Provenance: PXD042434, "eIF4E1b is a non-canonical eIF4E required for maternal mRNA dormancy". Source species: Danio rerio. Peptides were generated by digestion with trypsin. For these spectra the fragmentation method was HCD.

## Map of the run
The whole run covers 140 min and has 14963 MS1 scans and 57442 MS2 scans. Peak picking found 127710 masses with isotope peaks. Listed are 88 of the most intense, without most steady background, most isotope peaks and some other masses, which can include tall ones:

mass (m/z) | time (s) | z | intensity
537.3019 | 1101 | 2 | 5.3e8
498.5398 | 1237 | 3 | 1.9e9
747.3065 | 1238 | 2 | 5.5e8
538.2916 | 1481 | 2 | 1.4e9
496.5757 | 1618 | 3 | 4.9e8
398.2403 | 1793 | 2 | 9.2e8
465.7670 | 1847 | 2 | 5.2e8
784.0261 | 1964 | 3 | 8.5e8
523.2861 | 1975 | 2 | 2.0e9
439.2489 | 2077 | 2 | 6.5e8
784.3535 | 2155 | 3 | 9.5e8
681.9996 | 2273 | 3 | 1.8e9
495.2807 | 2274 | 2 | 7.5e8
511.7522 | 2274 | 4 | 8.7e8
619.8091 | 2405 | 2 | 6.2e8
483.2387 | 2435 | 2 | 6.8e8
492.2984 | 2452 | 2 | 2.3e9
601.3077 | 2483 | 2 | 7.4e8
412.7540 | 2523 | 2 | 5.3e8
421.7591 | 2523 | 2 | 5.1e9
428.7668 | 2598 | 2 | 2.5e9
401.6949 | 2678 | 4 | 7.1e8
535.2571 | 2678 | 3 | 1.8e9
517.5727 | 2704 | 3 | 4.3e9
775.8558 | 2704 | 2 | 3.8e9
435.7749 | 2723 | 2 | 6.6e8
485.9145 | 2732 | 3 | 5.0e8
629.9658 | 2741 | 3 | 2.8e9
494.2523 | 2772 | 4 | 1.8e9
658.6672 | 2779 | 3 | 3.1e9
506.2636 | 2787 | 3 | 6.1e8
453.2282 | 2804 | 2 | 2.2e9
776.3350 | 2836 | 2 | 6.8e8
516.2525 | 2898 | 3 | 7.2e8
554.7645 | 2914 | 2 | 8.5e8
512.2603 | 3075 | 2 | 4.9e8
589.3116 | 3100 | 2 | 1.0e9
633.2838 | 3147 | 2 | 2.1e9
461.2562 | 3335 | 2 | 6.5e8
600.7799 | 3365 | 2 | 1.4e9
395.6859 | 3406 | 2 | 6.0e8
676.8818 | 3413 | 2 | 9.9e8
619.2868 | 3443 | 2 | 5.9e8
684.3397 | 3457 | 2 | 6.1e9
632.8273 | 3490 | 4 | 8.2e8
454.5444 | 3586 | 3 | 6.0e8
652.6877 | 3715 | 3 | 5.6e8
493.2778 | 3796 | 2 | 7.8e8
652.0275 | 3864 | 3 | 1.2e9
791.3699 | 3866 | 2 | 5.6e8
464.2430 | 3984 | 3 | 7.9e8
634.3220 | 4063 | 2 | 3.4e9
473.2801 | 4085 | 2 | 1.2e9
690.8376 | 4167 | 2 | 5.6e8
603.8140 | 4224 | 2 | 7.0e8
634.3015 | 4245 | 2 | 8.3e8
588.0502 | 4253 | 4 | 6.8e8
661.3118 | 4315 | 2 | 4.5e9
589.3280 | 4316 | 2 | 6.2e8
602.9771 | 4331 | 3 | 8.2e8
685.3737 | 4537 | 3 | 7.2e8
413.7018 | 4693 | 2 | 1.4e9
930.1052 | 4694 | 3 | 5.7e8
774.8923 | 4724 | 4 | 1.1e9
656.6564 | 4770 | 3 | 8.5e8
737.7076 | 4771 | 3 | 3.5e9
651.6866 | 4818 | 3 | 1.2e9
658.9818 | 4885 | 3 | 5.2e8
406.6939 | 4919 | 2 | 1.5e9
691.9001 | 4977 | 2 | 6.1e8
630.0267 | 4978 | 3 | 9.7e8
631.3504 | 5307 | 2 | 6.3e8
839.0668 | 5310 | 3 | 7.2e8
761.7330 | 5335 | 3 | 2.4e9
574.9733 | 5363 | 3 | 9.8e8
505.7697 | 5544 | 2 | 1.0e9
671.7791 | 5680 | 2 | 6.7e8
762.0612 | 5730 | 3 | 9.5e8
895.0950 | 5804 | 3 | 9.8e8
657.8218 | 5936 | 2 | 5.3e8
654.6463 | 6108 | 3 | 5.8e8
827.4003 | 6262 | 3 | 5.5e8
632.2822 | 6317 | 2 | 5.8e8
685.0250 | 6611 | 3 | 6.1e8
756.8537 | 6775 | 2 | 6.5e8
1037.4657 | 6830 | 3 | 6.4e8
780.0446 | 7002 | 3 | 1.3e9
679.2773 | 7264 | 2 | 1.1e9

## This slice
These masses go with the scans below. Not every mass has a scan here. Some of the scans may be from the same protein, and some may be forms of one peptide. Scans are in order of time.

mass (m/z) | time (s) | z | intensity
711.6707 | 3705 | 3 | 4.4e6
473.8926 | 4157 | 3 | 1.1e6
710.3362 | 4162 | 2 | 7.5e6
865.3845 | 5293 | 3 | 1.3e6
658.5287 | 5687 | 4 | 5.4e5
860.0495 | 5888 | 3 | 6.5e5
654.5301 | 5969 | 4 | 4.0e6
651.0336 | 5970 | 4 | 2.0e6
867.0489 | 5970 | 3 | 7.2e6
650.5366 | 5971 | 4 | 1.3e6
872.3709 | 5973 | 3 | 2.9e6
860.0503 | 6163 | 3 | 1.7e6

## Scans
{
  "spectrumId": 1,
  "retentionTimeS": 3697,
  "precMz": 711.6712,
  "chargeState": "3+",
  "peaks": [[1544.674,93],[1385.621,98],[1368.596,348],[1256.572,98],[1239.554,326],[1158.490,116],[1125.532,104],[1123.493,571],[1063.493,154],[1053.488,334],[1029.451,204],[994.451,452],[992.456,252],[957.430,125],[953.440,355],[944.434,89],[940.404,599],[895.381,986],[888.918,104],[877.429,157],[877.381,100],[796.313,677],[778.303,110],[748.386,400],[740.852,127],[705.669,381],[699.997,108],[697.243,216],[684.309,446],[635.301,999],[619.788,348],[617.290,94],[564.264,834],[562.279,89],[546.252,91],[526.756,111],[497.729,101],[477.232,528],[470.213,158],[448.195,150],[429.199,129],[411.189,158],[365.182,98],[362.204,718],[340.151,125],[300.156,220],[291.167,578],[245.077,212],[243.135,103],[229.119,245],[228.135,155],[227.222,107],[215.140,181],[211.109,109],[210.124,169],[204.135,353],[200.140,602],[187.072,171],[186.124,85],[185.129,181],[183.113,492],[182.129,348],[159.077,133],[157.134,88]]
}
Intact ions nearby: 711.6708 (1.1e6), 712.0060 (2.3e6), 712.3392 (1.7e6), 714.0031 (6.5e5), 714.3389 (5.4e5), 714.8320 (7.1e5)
Peak annotations: 204.135 y2 +GK, 291.167 y3 +S, 362.204 y4 +A, 477.232 y5 +N[+0.9840], 564.264 y6 +S, 635.301 y7 +A, 748.386 y8 +L, 877.429 y9 +E, 992.456 y10 +D, 1063.493 y11 +A, 888.918 y17(2+), 953.440 y18(2+) +E, 228.135 b2 +QV, 957.430 b8, 1256.572 b11 +LAD, 1385.621 b12 +E, 186.124 y2-H2O, 546.252 y6-H2O, 617.290 y7-H2O, 944.434 y18-H2O(2+), 210.124 b2-H2O, 211.109 b2-NH3, 340.151 b3-NH3, 411.189 b4-NH3, 940.404 b8-NH3, 470.213 b8-H2O(2+), 1053.488 b9-NH3, 526.756 b9-H2O(2+), 562.279 b10-H2O(2+), 1239.554 b11-NH3, 619.788 b11-H2O(2+), 1368.596 b12-NH3, 684.309 b12-H2O(2+), 740.852 b13-H2O(2+), 200.140 a2, 705.669 parent-H2O(3+), 157.134 internal LA-CO, 159.077 internal AS, 185.129 internal LA, 187.072 internal AD, 215.140 internal EL-CO, 229.119 internal VE, 243.135 internal EL, 245.077 internal DE, 300.156 internal VEA, 429.199 internal VEAE
Best hit: QVEAERDELADELASN[+0.9840]ASGK
Estimated confidence: 99%

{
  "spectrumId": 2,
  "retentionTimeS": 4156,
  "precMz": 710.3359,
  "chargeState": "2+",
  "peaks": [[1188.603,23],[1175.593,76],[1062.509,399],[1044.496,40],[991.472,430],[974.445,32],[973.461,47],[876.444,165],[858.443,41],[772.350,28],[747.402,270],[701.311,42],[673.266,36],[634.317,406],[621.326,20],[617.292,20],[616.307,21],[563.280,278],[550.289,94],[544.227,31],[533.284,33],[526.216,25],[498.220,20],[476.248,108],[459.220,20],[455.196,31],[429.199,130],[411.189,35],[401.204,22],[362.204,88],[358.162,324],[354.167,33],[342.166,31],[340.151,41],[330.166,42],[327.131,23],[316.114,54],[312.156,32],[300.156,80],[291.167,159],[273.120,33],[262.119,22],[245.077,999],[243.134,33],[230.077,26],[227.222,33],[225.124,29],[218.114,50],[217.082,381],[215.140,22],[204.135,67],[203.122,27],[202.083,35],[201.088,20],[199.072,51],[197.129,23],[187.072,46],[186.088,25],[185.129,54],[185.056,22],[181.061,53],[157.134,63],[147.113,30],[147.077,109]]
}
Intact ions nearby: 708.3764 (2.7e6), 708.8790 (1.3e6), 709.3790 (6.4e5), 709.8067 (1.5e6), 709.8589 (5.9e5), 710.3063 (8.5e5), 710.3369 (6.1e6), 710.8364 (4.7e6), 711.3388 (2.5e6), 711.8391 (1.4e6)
Relative to scan 1, this peptide measures about 713.33 Da lighter. Shared peaks include that scan's y2, y3 and y4.
Peak annotations: 147.113 y1 +K, 204.135 y2 +G, 291.167 y3 +S, 362.204 y4 +A, 476.248 y5 +N, 563.280 y6 +S, 634.317 y7 +A, 747.402 y8 +L, 876.444 y9 +E, 991.472 y10 +D, 1062.509 y11 +A, 1175.593 y12 +L, 245.077 b2 +DE, 358.162 b3 +L, 429.199 b4 +A, 544.227 b5 +D, 673.266 b6 +E, 459.220 y5-NH3, 616.307 y7-H2O, 617.292 y7-NH3, 973.461 y10-H2O, 974.445 y10-NH3, 1044.496 y11-H2O, 340.151 b3-H2O, 411.189 b4-H2O, 526.216 b5-H2O, 217.082 a2, 330.166 a3, 401.204 a4, 157.134 internal LA-CO, 185.129 internal LA, 186.088 internal NA, 187.072 internal AD, 202.083 internal SN, 215.140 internal EL-CO, 225.124 internal EL-H2O, 243.134 internal EL, 273.120 internal ASN, 300.156 internal LAD, 316.114 internal ADE
Best hit: DELADELASNASGK
Estimated confidence: 99%

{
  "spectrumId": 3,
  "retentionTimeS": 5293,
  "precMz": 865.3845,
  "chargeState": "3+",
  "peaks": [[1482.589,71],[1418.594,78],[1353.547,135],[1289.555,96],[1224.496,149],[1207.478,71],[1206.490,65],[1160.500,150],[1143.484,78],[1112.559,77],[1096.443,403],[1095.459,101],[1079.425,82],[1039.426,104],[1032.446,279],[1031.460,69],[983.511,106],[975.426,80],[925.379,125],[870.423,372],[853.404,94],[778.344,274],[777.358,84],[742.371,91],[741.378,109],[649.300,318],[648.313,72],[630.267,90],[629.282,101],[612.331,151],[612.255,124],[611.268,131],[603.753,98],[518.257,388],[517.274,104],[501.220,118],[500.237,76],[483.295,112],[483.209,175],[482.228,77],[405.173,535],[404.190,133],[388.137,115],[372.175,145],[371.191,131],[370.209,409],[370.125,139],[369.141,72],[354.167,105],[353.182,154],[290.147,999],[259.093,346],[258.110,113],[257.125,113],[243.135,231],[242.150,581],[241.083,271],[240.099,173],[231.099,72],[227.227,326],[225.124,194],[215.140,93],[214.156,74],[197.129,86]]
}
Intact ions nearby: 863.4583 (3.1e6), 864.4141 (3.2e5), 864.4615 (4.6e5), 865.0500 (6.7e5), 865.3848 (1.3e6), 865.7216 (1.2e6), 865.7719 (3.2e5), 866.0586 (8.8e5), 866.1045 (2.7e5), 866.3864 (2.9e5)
Peak annotations: 290.147 y2 +DR, 405.173 y3 +N[+0.9840], 518.257 y4 +L, 649.300 y5 +M, 778.344 y6 +E, 925.379 y7 +M[+15.9949], 1039.426 y8 +N, 1096.443 y9 +G, 1224.496 y10 +Q, 1353.547 y11 +E, 1482.589 y12 +E, 242.150 b2 +IQ, 370.209 b3 +Q, 483.295 b4 +L, 612.331 b5 +E, 741.378 b6 +E, 870.423 b7 +E, 983.511 b8 +L, 1112.559 b9 +E, 975.426 y8-CH4SO, 1032.446 y9-CH4SO, 1079.425 y9-NH3, 1160.500 y10-CH4SO, 1206.490 y10-H2O, 1207.478 y10-NH3, 603.753 y10-H2O(2+), 1289.555 y11-CH4SO, 1418.594 y12-CH4SO, 225.124 b2-NH3, 353.182 b3-NH3, 853.404 b7-NH3, 214.156 a2, 215.140 internal LE-CO, 231.099 internal EE-CO, 240.099 internal EQ-H2O, 241.083 internal EE-H2O, 243.135 internal LE, 257.125 internal QQ, 258.110 internal EQ, 259.093 internal EE, 354.167 internal LEE-H2O, 370.125 internal EEE-H2O, 371.191 internal QLE, 372.175 internal LEE, 388.137 internal EEE, 500.237 internal QLEE, 501.220 internal LEEE
Best hit: IQQLEEELEEEQGNM[+15.9949]EMLN[+0.9840]DR
Estimated confidence: 98%

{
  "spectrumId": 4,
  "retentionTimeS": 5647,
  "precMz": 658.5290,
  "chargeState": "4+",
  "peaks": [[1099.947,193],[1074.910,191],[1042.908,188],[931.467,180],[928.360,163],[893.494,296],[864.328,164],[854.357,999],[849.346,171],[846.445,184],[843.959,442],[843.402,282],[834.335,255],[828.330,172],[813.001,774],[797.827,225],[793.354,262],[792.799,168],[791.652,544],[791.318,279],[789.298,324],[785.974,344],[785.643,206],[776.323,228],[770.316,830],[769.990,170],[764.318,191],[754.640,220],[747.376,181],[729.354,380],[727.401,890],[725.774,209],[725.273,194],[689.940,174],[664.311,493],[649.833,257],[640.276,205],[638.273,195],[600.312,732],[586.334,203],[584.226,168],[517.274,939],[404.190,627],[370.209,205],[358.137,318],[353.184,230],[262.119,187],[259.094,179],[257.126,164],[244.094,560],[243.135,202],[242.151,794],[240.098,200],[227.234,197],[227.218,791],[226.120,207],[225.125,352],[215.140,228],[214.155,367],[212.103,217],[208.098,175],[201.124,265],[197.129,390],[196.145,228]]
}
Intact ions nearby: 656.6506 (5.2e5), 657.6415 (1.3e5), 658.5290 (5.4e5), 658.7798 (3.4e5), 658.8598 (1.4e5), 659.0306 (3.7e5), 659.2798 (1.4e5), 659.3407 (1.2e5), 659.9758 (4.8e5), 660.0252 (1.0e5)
Peak annotations: 404.190 y3 +NDR, 517.274 y4 +L, 664.311 y5 +M[+15.9949], 793.354 y6 +E, 1074.910 y17(2+), 242.151 b2 +IQ, 370.209 b3 +Q, 600.312 y5-CH4SO, 729.354 y6-CH4SO, 776.323 y6-NH3, 1042.908 y17-CH4SO(2+), 225.125 b2-NH3, 353.184 b3-NH3, 214.155 a2
Best hit: IQQLEEELEEEQGNMEM[+15.9949]LNDR and a calcium ion in place of two protons (+37.947 Da), position not fixed by the fragments
Estimated confidence: 40%

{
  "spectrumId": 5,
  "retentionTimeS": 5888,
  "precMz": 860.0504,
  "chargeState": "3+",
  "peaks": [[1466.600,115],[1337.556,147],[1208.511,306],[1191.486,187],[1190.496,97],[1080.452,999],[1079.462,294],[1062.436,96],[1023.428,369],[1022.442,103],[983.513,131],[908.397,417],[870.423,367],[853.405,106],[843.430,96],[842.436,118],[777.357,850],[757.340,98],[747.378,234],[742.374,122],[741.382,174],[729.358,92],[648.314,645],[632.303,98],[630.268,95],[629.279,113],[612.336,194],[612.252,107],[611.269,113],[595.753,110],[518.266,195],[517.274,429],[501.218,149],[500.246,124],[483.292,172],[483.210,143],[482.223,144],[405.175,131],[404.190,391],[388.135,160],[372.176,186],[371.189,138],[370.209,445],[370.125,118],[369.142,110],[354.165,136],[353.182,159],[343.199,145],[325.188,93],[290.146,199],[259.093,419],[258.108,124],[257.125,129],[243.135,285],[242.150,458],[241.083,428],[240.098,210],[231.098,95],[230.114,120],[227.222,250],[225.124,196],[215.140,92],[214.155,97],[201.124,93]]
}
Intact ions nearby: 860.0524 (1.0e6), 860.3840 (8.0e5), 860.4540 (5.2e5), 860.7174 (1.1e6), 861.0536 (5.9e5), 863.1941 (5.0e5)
Relative to scan 3, the neutral mass is about 16.00 Da lighter. The peaks in common include that scan's b2, b3, b4, b5, b6, b7, b8 and y2. Shifted by that mass: that scan's y8 to 1023.428, y9 to 1080.452, y10 to 1208.511, y11 to 1337.556, y12 to 1466.600.
Peak annotations: 290.146 y2 +DR, 404.190 y3 +N, 517.274 y4 +L, 648.314 y5 +M, 777.357 y6 +E, 908.397 y7 +M, 1023.428 y8 +N[+0.9840], 1080.452 y9 +G, 1208.511 y10 +Q, 1337.556 y11 +E, 1466.600 y12 +E, 242.150 b2 +IQ, 370.209 b3 +Q, 483.292 b4 +L, 612.336 b5 +E, 741.382 b6 +E, 870.423 b7 +E, 983.513 b8 +L, 500.246 y4-NH3, 1062.436 y9-H2O, 1190.496 y10-H2O, 1191.486 y10-NH3, 595.753 y10-H2O(2+), 225.124 b2-NH3, 353.182 b3-NH3, 214.155 a2, 215.140 internal LE-CO, 230.114 internal EQ-CO, 231.098 internal EE-CO, 240.098 internal EQ-H2O, 241.083 internal EE-H2O, 243.135 internal LE, 257.125 internal QQ, 258.108 internal EQ, 259.093 internal EE, 354.165 internal LEE-H2O, 370.125 internal EEE-H2O, 372.176 internal LEE, 388.135 internal EEE, 501.218 internal LEEE
Best hit: IQQLEEELEEEQGN[+0.9840]MEMLNDR
Estimated confidence: 95%

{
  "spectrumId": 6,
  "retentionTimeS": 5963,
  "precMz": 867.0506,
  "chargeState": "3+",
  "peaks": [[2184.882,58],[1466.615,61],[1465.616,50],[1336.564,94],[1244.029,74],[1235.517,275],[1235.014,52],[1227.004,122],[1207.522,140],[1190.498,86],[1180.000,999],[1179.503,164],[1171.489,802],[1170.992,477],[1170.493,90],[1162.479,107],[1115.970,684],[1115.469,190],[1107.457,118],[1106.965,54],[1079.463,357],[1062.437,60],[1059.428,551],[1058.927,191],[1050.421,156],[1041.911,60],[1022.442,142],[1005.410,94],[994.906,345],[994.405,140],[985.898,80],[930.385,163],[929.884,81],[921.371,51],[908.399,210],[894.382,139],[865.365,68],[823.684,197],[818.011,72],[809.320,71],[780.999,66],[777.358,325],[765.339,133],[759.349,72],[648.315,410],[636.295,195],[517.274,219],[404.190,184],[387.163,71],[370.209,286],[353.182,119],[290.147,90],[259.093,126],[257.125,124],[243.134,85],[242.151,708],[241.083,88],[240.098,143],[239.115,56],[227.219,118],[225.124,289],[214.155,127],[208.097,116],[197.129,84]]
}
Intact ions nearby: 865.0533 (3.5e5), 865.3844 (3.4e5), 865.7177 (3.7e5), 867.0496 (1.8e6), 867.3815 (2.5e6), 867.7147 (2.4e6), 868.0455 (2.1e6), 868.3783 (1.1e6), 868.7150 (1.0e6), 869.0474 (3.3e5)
Relative to scan 5, the neutral mass is about 21.00 Da heavier. The peaks in common include scan 5's b2, b3, y2, y3, y4, y5, y6 and y7.
Peak annotations: 290.147 y2 +DR, 404.190 y3 +N, 517.274 y4 +L, 648.315 y5 +M, 777.358 y6 +E, 908.399 y7 +M, 1022.442 y8 +N, 1079.463 y9 +G, 1207.522 y10 +Q, 1336.564 y11 +E, 1465.616 y12 +E, 865.365 y14(2+) +LE[+21.9819], 929.884 y15(2+) +E, 994.405 y16(2+) +E, 1058.927 y17(2+) +E, 1115.469 y18(2+) +L, 1179.503 y19(2+) +Q, 242.151 b2 +IQ, 370.209 b3 +Q, 387.163 y3-NH3, 759.349 y6-H2O, 1005.410 y8-NH3, 1062.437 y9-NH3, 1190.498 y10-NH3, 921.371 y15-NH3(2+), 985.898 y16-NH3(2+), 1050.421 y17-NH3(2+), 1106.965 y18-NH3(2+), 1170.493 y19-H2O(2+), 1170.992 y19-NH3(2+), 1235.014 y20-NH3(2+), 225.124 b2-NH3, 353.182 b3-NH3, 214.155 a2, 241.083 internal EE-H2O, 243.134 internal LE, 257.125 internal QQ, 259.093 internal EE, 930.385 y15(2+) isotope, 1107.457 y18-NH3(2+) isotope, 1171.489 y19-NH3(2+) isotope, 1466.615 y12 isotope
Best hit: IQQLEEELEEEQGNMEMLNDR + a sodium ion in place of a proton (+21.982 Da) (site open)
Estimated confidence: 90%

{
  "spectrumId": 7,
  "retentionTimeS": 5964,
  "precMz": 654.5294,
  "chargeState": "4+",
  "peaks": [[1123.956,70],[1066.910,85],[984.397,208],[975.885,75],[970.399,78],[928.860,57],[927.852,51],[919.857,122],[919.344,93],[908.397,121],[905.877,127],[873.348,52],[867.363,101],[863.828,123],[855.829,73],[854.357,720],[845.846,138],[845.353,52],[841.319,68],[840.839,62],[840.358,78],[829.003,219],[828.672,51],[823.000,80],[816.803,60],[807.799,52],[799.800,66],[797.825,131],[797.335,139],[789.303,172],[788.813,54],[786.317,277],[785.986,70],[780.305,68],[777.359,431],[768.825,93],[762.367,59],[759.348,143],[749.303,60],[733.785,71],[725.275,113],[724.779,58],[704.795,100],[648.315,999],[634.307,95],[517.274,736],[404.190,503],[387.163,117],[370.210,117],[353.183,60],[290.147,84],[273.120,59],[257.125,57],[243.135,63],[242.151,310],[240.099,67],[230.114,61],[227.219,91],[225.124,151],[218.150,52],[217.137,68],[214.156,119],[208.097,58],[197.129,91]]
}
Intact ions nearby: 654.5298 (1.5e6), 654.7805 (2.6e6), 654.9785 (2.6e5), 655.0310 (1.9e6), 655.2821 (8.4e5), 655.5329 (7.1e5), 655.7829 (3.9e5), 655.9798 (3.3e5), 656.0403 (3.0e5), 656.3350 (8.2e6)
Compared with scan 6, the neutral mass is about 15.96 Da heavier. Shared peaks include scan 6's b2, b3, y2, y3, y4, y5, y6 and y7. Shifted by that mass, divided by the ion's charge: that scan's y14(2+) to 873.348, y17(2+) to 1066.910.
Peak annotations: 290.147 y2 +DR, 404.190 y3 +N, 517.274 y4 +L, 648.315 y5 +M, 777.359 y6 +E, 908.397 y7 +M, 816.803 y13(2+), 873.348 y14(2+) +L, 1066.910 y17(2+) +EEE, 242.151 b2 +IQ, 370.210 b3 +Q, 273.120 y2-NH3, 387.163 y3-NH3, 759.348 y6-H2O, 807.799 y13-H2O(2+), 928.860 y15-H2O(2+), 225.124 b2-NH3, 353.183 b3-NH3, 214.156 a2, 243.135 internal LE, 257.125 internal QQ
Best hit: IQQLEEELEEEQGNMEMLNDR, carrying a calcium ion in place of two protons (+37.947 Da) at an undetermined site
Estimated confidence: 90%

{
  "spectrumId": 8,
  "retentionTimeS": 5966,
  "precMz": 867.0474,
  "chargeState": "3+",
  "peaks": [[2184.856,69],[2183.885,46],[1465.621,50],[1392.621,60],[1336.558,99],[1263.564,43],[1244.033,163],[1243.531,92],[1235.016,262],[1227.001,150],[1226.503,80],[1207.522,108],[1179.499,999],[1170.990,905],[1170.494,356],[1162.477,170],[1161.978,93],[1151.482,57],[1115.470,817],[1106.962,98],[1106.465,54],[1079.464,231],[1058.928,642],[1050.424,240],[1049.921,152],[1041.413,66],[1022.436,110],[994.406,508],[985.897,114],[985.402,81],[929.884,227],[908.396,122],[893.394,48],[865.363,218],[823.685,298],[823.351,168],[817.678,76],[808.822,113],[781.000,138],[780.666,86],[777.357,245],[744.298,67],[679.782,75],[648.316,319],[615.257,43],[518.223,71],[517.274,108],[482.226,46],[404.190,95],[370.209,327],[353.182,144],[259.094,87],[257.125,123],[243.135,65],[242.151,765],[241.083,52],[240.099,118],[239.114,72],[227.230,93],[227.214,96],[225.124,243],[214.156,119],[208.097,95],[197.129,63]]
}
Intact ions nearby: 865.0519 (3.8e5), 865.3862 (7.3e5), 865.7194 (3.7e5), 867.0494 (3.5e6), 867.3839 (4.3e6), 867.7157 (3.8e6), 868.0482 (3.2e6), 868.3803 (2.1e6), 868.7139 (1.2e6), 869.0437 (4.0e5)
Same precursor as scan 6 and at about the same time. Recurring here: scan 6's y11, y12, y14(2+), y15(2+), y16(2+), y17(2+), y18(2+) and y19(2+).
Peak annotations: 404.190 y3 +NDR, 517.274 y4 +L, 648.316 y5 +M, 777.357 y6 +E, 908.396 y7 +M, 1022.436 y8 +N, 1079.464 y9 +G, 1207.522 y10 +Q, 1336.558 y11 +E, 1465.621 y12 +E, 808.822 y13(2+) +E[+21.9819], 865.363 y14(2+) +L, 929.884 y15(2+) +E, 994.406 y16(2+) +E, 1058.928 y17(2+) +E, 1115.470 y18(2+) +L, 1179.499 y19(2+) +Q, 1243.531 y20(2+) +Q, 242.151 b2 +IQ, 370.209 b3 +Q, 1263.564 b10, 1392.621 b11 +E, 985.402 y16-H2O(2+), 985.897 y16-NH3(2+), 1049.921 y17-H2O(2+), 1106.465 y18-H2O(2+), 1106.962 y18-NH3(2+), 1170.494 y19-H2O(2+), 1170.990 y19-NH3(2+), 1235.016 y20-NH3(2+), 225.124 b2-NH3, 353.182 b3-NH3, 214.156 a2, 241.083 internal EE-H2O, 243.135 internal LE, 257.125 internal QQ, 259.094 internal EE, 1050.424 y17-H2O(2+) isotope, 1244.033 y20(2+) isotope
Best hit: IQQLEEELEEEQGNMEMLNDR + a sodium ion in place of a proton (+21.982 Da) (site open)
Estimated confidence: 90%

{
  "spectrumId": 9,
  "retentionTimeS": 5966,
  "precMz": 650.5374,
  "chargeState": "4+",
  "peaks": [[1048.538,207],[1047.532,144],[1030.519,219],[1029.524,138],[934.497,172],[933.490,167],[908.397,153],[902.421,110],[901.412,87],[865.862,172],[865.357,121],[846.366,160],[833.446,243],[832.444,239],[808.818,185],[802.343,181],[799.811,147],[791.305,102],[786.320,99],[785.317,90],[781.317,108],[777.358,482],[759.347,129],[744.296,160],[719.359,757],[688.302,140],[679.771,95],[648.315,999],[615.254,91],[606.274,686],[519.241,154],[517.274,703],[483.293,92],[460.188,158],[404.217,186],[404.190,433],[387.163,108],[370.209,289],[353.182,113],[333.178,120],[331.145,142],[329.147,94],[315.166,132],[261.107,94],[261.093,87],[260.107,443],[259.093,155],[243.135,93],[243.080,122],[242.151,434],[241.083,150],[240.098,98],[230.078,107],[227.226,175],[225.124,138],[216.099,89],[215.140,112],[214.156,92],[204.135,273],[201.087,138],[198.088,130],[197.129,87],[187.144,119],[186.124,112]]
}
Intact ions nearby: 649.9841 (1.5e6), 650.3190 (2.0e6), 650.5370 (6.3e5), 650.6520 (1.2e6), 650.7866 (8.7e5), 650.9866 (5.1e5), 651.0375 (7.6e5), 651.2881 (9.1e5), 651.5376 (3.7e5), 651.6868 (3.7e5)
The same neutral mass as scan 8, in a different charge state and at about the same time. A modification may sit on another residue here, which would move the fragments between the two sites. The peaks in common include scan 8's b3, y3, y4, y5, y6, y7, y13(2+) and y14(2+).
Peak annotations: 404.190 y3 +NDR, 517.274 y4 +L, 648.315 y5 +M, 777.358 y6 +E, 908.397 y7 +M, 679.771 y11(2+), 744.296 y12(2+) +E, 808.818 y13(2+) +E, 865.357 y14(2+) +L, 242.151 b2 +IQ, 370.209 b3 +Q, 483.293 b4 +L, 387.163 y3-NH3, 759.347 y6-H2O, 799.811 y13-H2O(2+), 225.124 b2-NH3, 353.182 b3-NH3, 214.156 a2, 865.862 y14(2+) isotope
Best hit: IQQLEEELEEEQGNMEMLNDR with a sodium ion in place of a proton (+21.982 Da) (unlocalised)
Estimated confidence: 90%

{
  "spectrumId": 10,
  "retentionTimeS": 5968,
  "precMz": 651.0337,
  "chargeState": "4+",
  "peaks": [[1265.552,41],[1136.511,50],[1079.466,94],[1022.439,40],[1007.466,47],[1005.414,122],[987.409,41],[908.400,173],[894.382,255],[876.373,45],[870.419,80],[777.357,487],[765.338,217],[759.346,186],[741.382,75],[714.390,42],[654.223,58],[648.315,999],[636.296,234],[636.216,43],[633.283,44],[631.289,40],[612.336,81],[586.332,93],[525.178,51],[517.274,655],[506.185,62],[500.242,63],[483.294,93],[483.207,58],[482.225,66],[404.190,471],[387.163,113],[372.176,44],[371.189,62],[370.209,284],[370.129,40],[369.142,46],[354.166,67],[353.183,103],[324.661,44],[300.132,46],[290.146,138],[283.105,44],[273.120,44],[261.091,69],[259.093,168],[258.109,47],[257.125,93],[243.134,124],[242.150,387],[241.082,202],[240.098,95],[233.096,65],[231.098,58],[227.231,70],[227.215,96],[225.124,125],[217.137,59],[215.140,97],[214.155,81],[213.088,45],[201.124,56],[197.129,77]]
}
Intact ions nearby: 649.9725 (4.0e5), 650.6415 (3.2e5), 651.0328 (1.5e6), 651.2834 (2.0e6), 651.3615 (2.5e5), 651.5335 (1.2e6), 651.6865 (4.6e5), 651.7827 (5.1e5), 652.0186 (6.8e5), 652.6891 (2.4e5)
Compared with scan 6, this peptide measures about 1.98 Da heavier. Shared peaks include that scan's y2, y3, y4, y5, y6, y7, y8 and y9.
Peak annotations: 290.146 y2 +DR, 404.190 y3 +N, 517.274 y4 +L, 648.315 y5 +M, 324.661 y5(2+), 777.357 y6 +E, 908.400 y7 +M, 1022.439 y8 +N, 1079.466 y9 +G, 242.150 b2 +IQ, 370.209 b3 +Q, 483.294 b4 +L, 636.296 b5 +E[+23.9581], 765.338 b6 +E, 894.382 b7 +E, 1007.466 b8 +L, 1136.511 b9 +E, 1265.552 b10 +E, 273.120 y2-NH3, 387.163 y3-NH3, 631.289 y5-NH3, 759.346 y6-H2O, 1005.414 y8-NH3, 225.124 b2-NH3, 353.183 b3-NH3, 876.373 b7-H2O, 214.155 a2, 215.140 internal EL-CO, 231.098 internal EE-CO, 233.096 internal ME-CO, 240.098 internal EQ-H2O, 241.082 internal EE-H2O, 243.134 internal EL, 257.125 internal QQ, 258.109 internal EQ, 259.093 internal EE, 261.091 internal ME, 300.132 internal QGN, 354.166 internal EEL-H2O, 372.176 internal EEL, 525.178 internal LE[+23.9581]EE
Best hit: IQQLEEELEEEQGNMEMLNDR and an aluminium ion in place of three protons (+23.958 Da), position not fixed by the fragments
Estimated confidence: 90%

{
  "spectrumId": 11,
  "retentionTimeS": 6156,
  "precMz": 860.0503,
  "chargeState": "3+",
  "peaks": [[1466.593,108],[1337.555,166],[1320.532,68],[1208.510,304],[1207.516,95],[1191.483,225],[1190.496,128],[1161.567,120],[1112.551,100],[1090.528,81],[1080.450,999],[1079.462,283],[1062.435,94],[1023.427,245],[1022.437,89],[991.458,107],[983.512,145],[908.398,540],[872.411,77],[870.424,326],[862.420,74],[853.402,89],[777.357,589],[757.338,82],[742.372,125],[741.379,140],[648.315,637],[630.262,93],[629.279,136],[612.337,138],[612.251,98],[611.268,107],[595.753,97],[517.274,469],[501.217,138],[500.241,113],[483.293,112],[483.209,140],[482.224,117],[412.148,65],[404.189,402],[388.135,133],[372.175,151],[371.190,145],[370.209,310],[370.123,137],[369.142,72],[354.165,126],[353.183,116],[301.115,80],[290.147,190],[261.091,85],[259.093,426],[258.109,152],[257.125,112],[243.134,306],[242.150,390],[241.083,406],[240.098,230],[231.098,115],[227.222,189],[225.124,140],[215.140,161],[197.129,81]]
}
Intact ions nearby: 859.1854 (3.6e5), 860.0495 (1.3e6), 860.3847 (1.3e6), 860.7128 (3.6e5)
Same precursor as scan 5, but 4 min later. Shared peaks include that scan's y5, y6, y7, y8, y9, y10, y11 and y12.
Peak annotations: 290.147 y2 +DR, 404.189 y3 +N, 517.274 y4 +L, 648.315 y5 +M, 777.357 y6 +E, 908.398 y7 +M, 1023.427 y8 +N[+0.9840], 1080.450 y9 +G, 1208.510 y10 +Q, 1337.555 y11 +E, 1466.593 y12 +E, 242.150 b2 +IQ, 370.209 b3 +Q, 483.293 b4 +L, 612.337 b5 +E, 741.379 b6 +E, 870.424 b7 +E, 983.512 b8 +L, 1112.551 b9 +E, 1062.435 y9-H2O, 1190.496 y10-H2O, 1191.483 y10-NH3, 595.753 y10-H2O(2+), 1320.532 y11-NH3, 225.124 b2-NH3, 353.183 b3-NH3, 853.402 b7-NH3, 215.140 internal LE-CO, 231.098 internal EE-CO, 240.098 internal EQ-H2O, 241.083 internal EE-H2O, 243.134 internal LE, 257.125 internal QQ, 258.109 internal EQ, 259.093 internal EE, 261.091 internal ME, 301.115 internal QGN[+0.9840], 354.165 internal LEE-H2O, 370.123 internal EEE-H2O, 371.190 internal QLE, 372.175 internal LEE, 388.135 internal EEE, 501.217 internal LEEE
Best hit: IQQLEEELEEEQGN[+0.9840]MEMLNDR
Estimated confidence: 95%

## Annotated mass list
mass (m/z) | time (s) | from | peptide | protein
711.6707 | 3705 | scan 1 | QVEAERDELADELASN[+0.9840]ASGK | myh11a
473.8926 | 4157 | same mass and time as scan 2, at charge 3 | DELADELASNASGK | myh11a
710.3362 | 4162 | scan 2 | DELADELASNASGK | myh11a
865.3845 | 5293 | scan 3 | IQQLEEELEEEQGNM[+15.9949]EMLN[+0.9840]DR | myh11a
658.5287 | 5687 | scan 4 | IQQLEEELEEEQGNMEM[+15.9949]LNDR + a calcium ion in place of two protons (+37.947 Da) (site open) (only a guess) | myh11a, if the peptide is right
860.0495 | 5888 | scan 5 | IQQLEEELEEEQGN[+0.9840]MEMLNDR | myh11a
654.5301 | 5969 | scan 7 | IQQLEEELEEEQGNMEMLNDR with a calcium ion in place of two protons (+37.947 Da) (unlocalised) | myh11a
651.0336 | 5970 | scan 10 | IQQLEEELEEEQGNMEMLNDR with an aluminium ion in place of three protons (+23.958 Da); the site is not settled | myh11a
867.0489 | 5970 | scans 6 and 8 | IQQLEEELEEEQGNMEMLNDR and a sodium ion in place of a proton (+21.982 Da), position not fixed by the fragments | myh11a
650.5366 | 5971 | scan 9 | IQQLEEELEEEQGNMEMLNDR with a sodium ion in place of a proton (+21.982 Da) (unlocalised) | myh11a
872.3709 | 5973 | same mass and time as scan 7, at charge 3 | IQQLEEELEEEQGNMEMLNDR with a calcium ion in place of two protons (+37.947 Da); the site is not settled | myh11a
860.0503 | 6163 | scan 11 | IQQLEEELEEEQGN[+0.9840]MEMLNDR | myh11a

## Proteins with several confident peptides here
- Scans 1, 2, 3, 5, 6, 7, 8, 9, 10 and 11: 3 peptides of Myosin-11a isoform X1 (myh11a, A0A8M9QFE6). These scans cover residues 1712-1731 and 1745-1765 of its 1983 residues. Scan 4 may belong here too.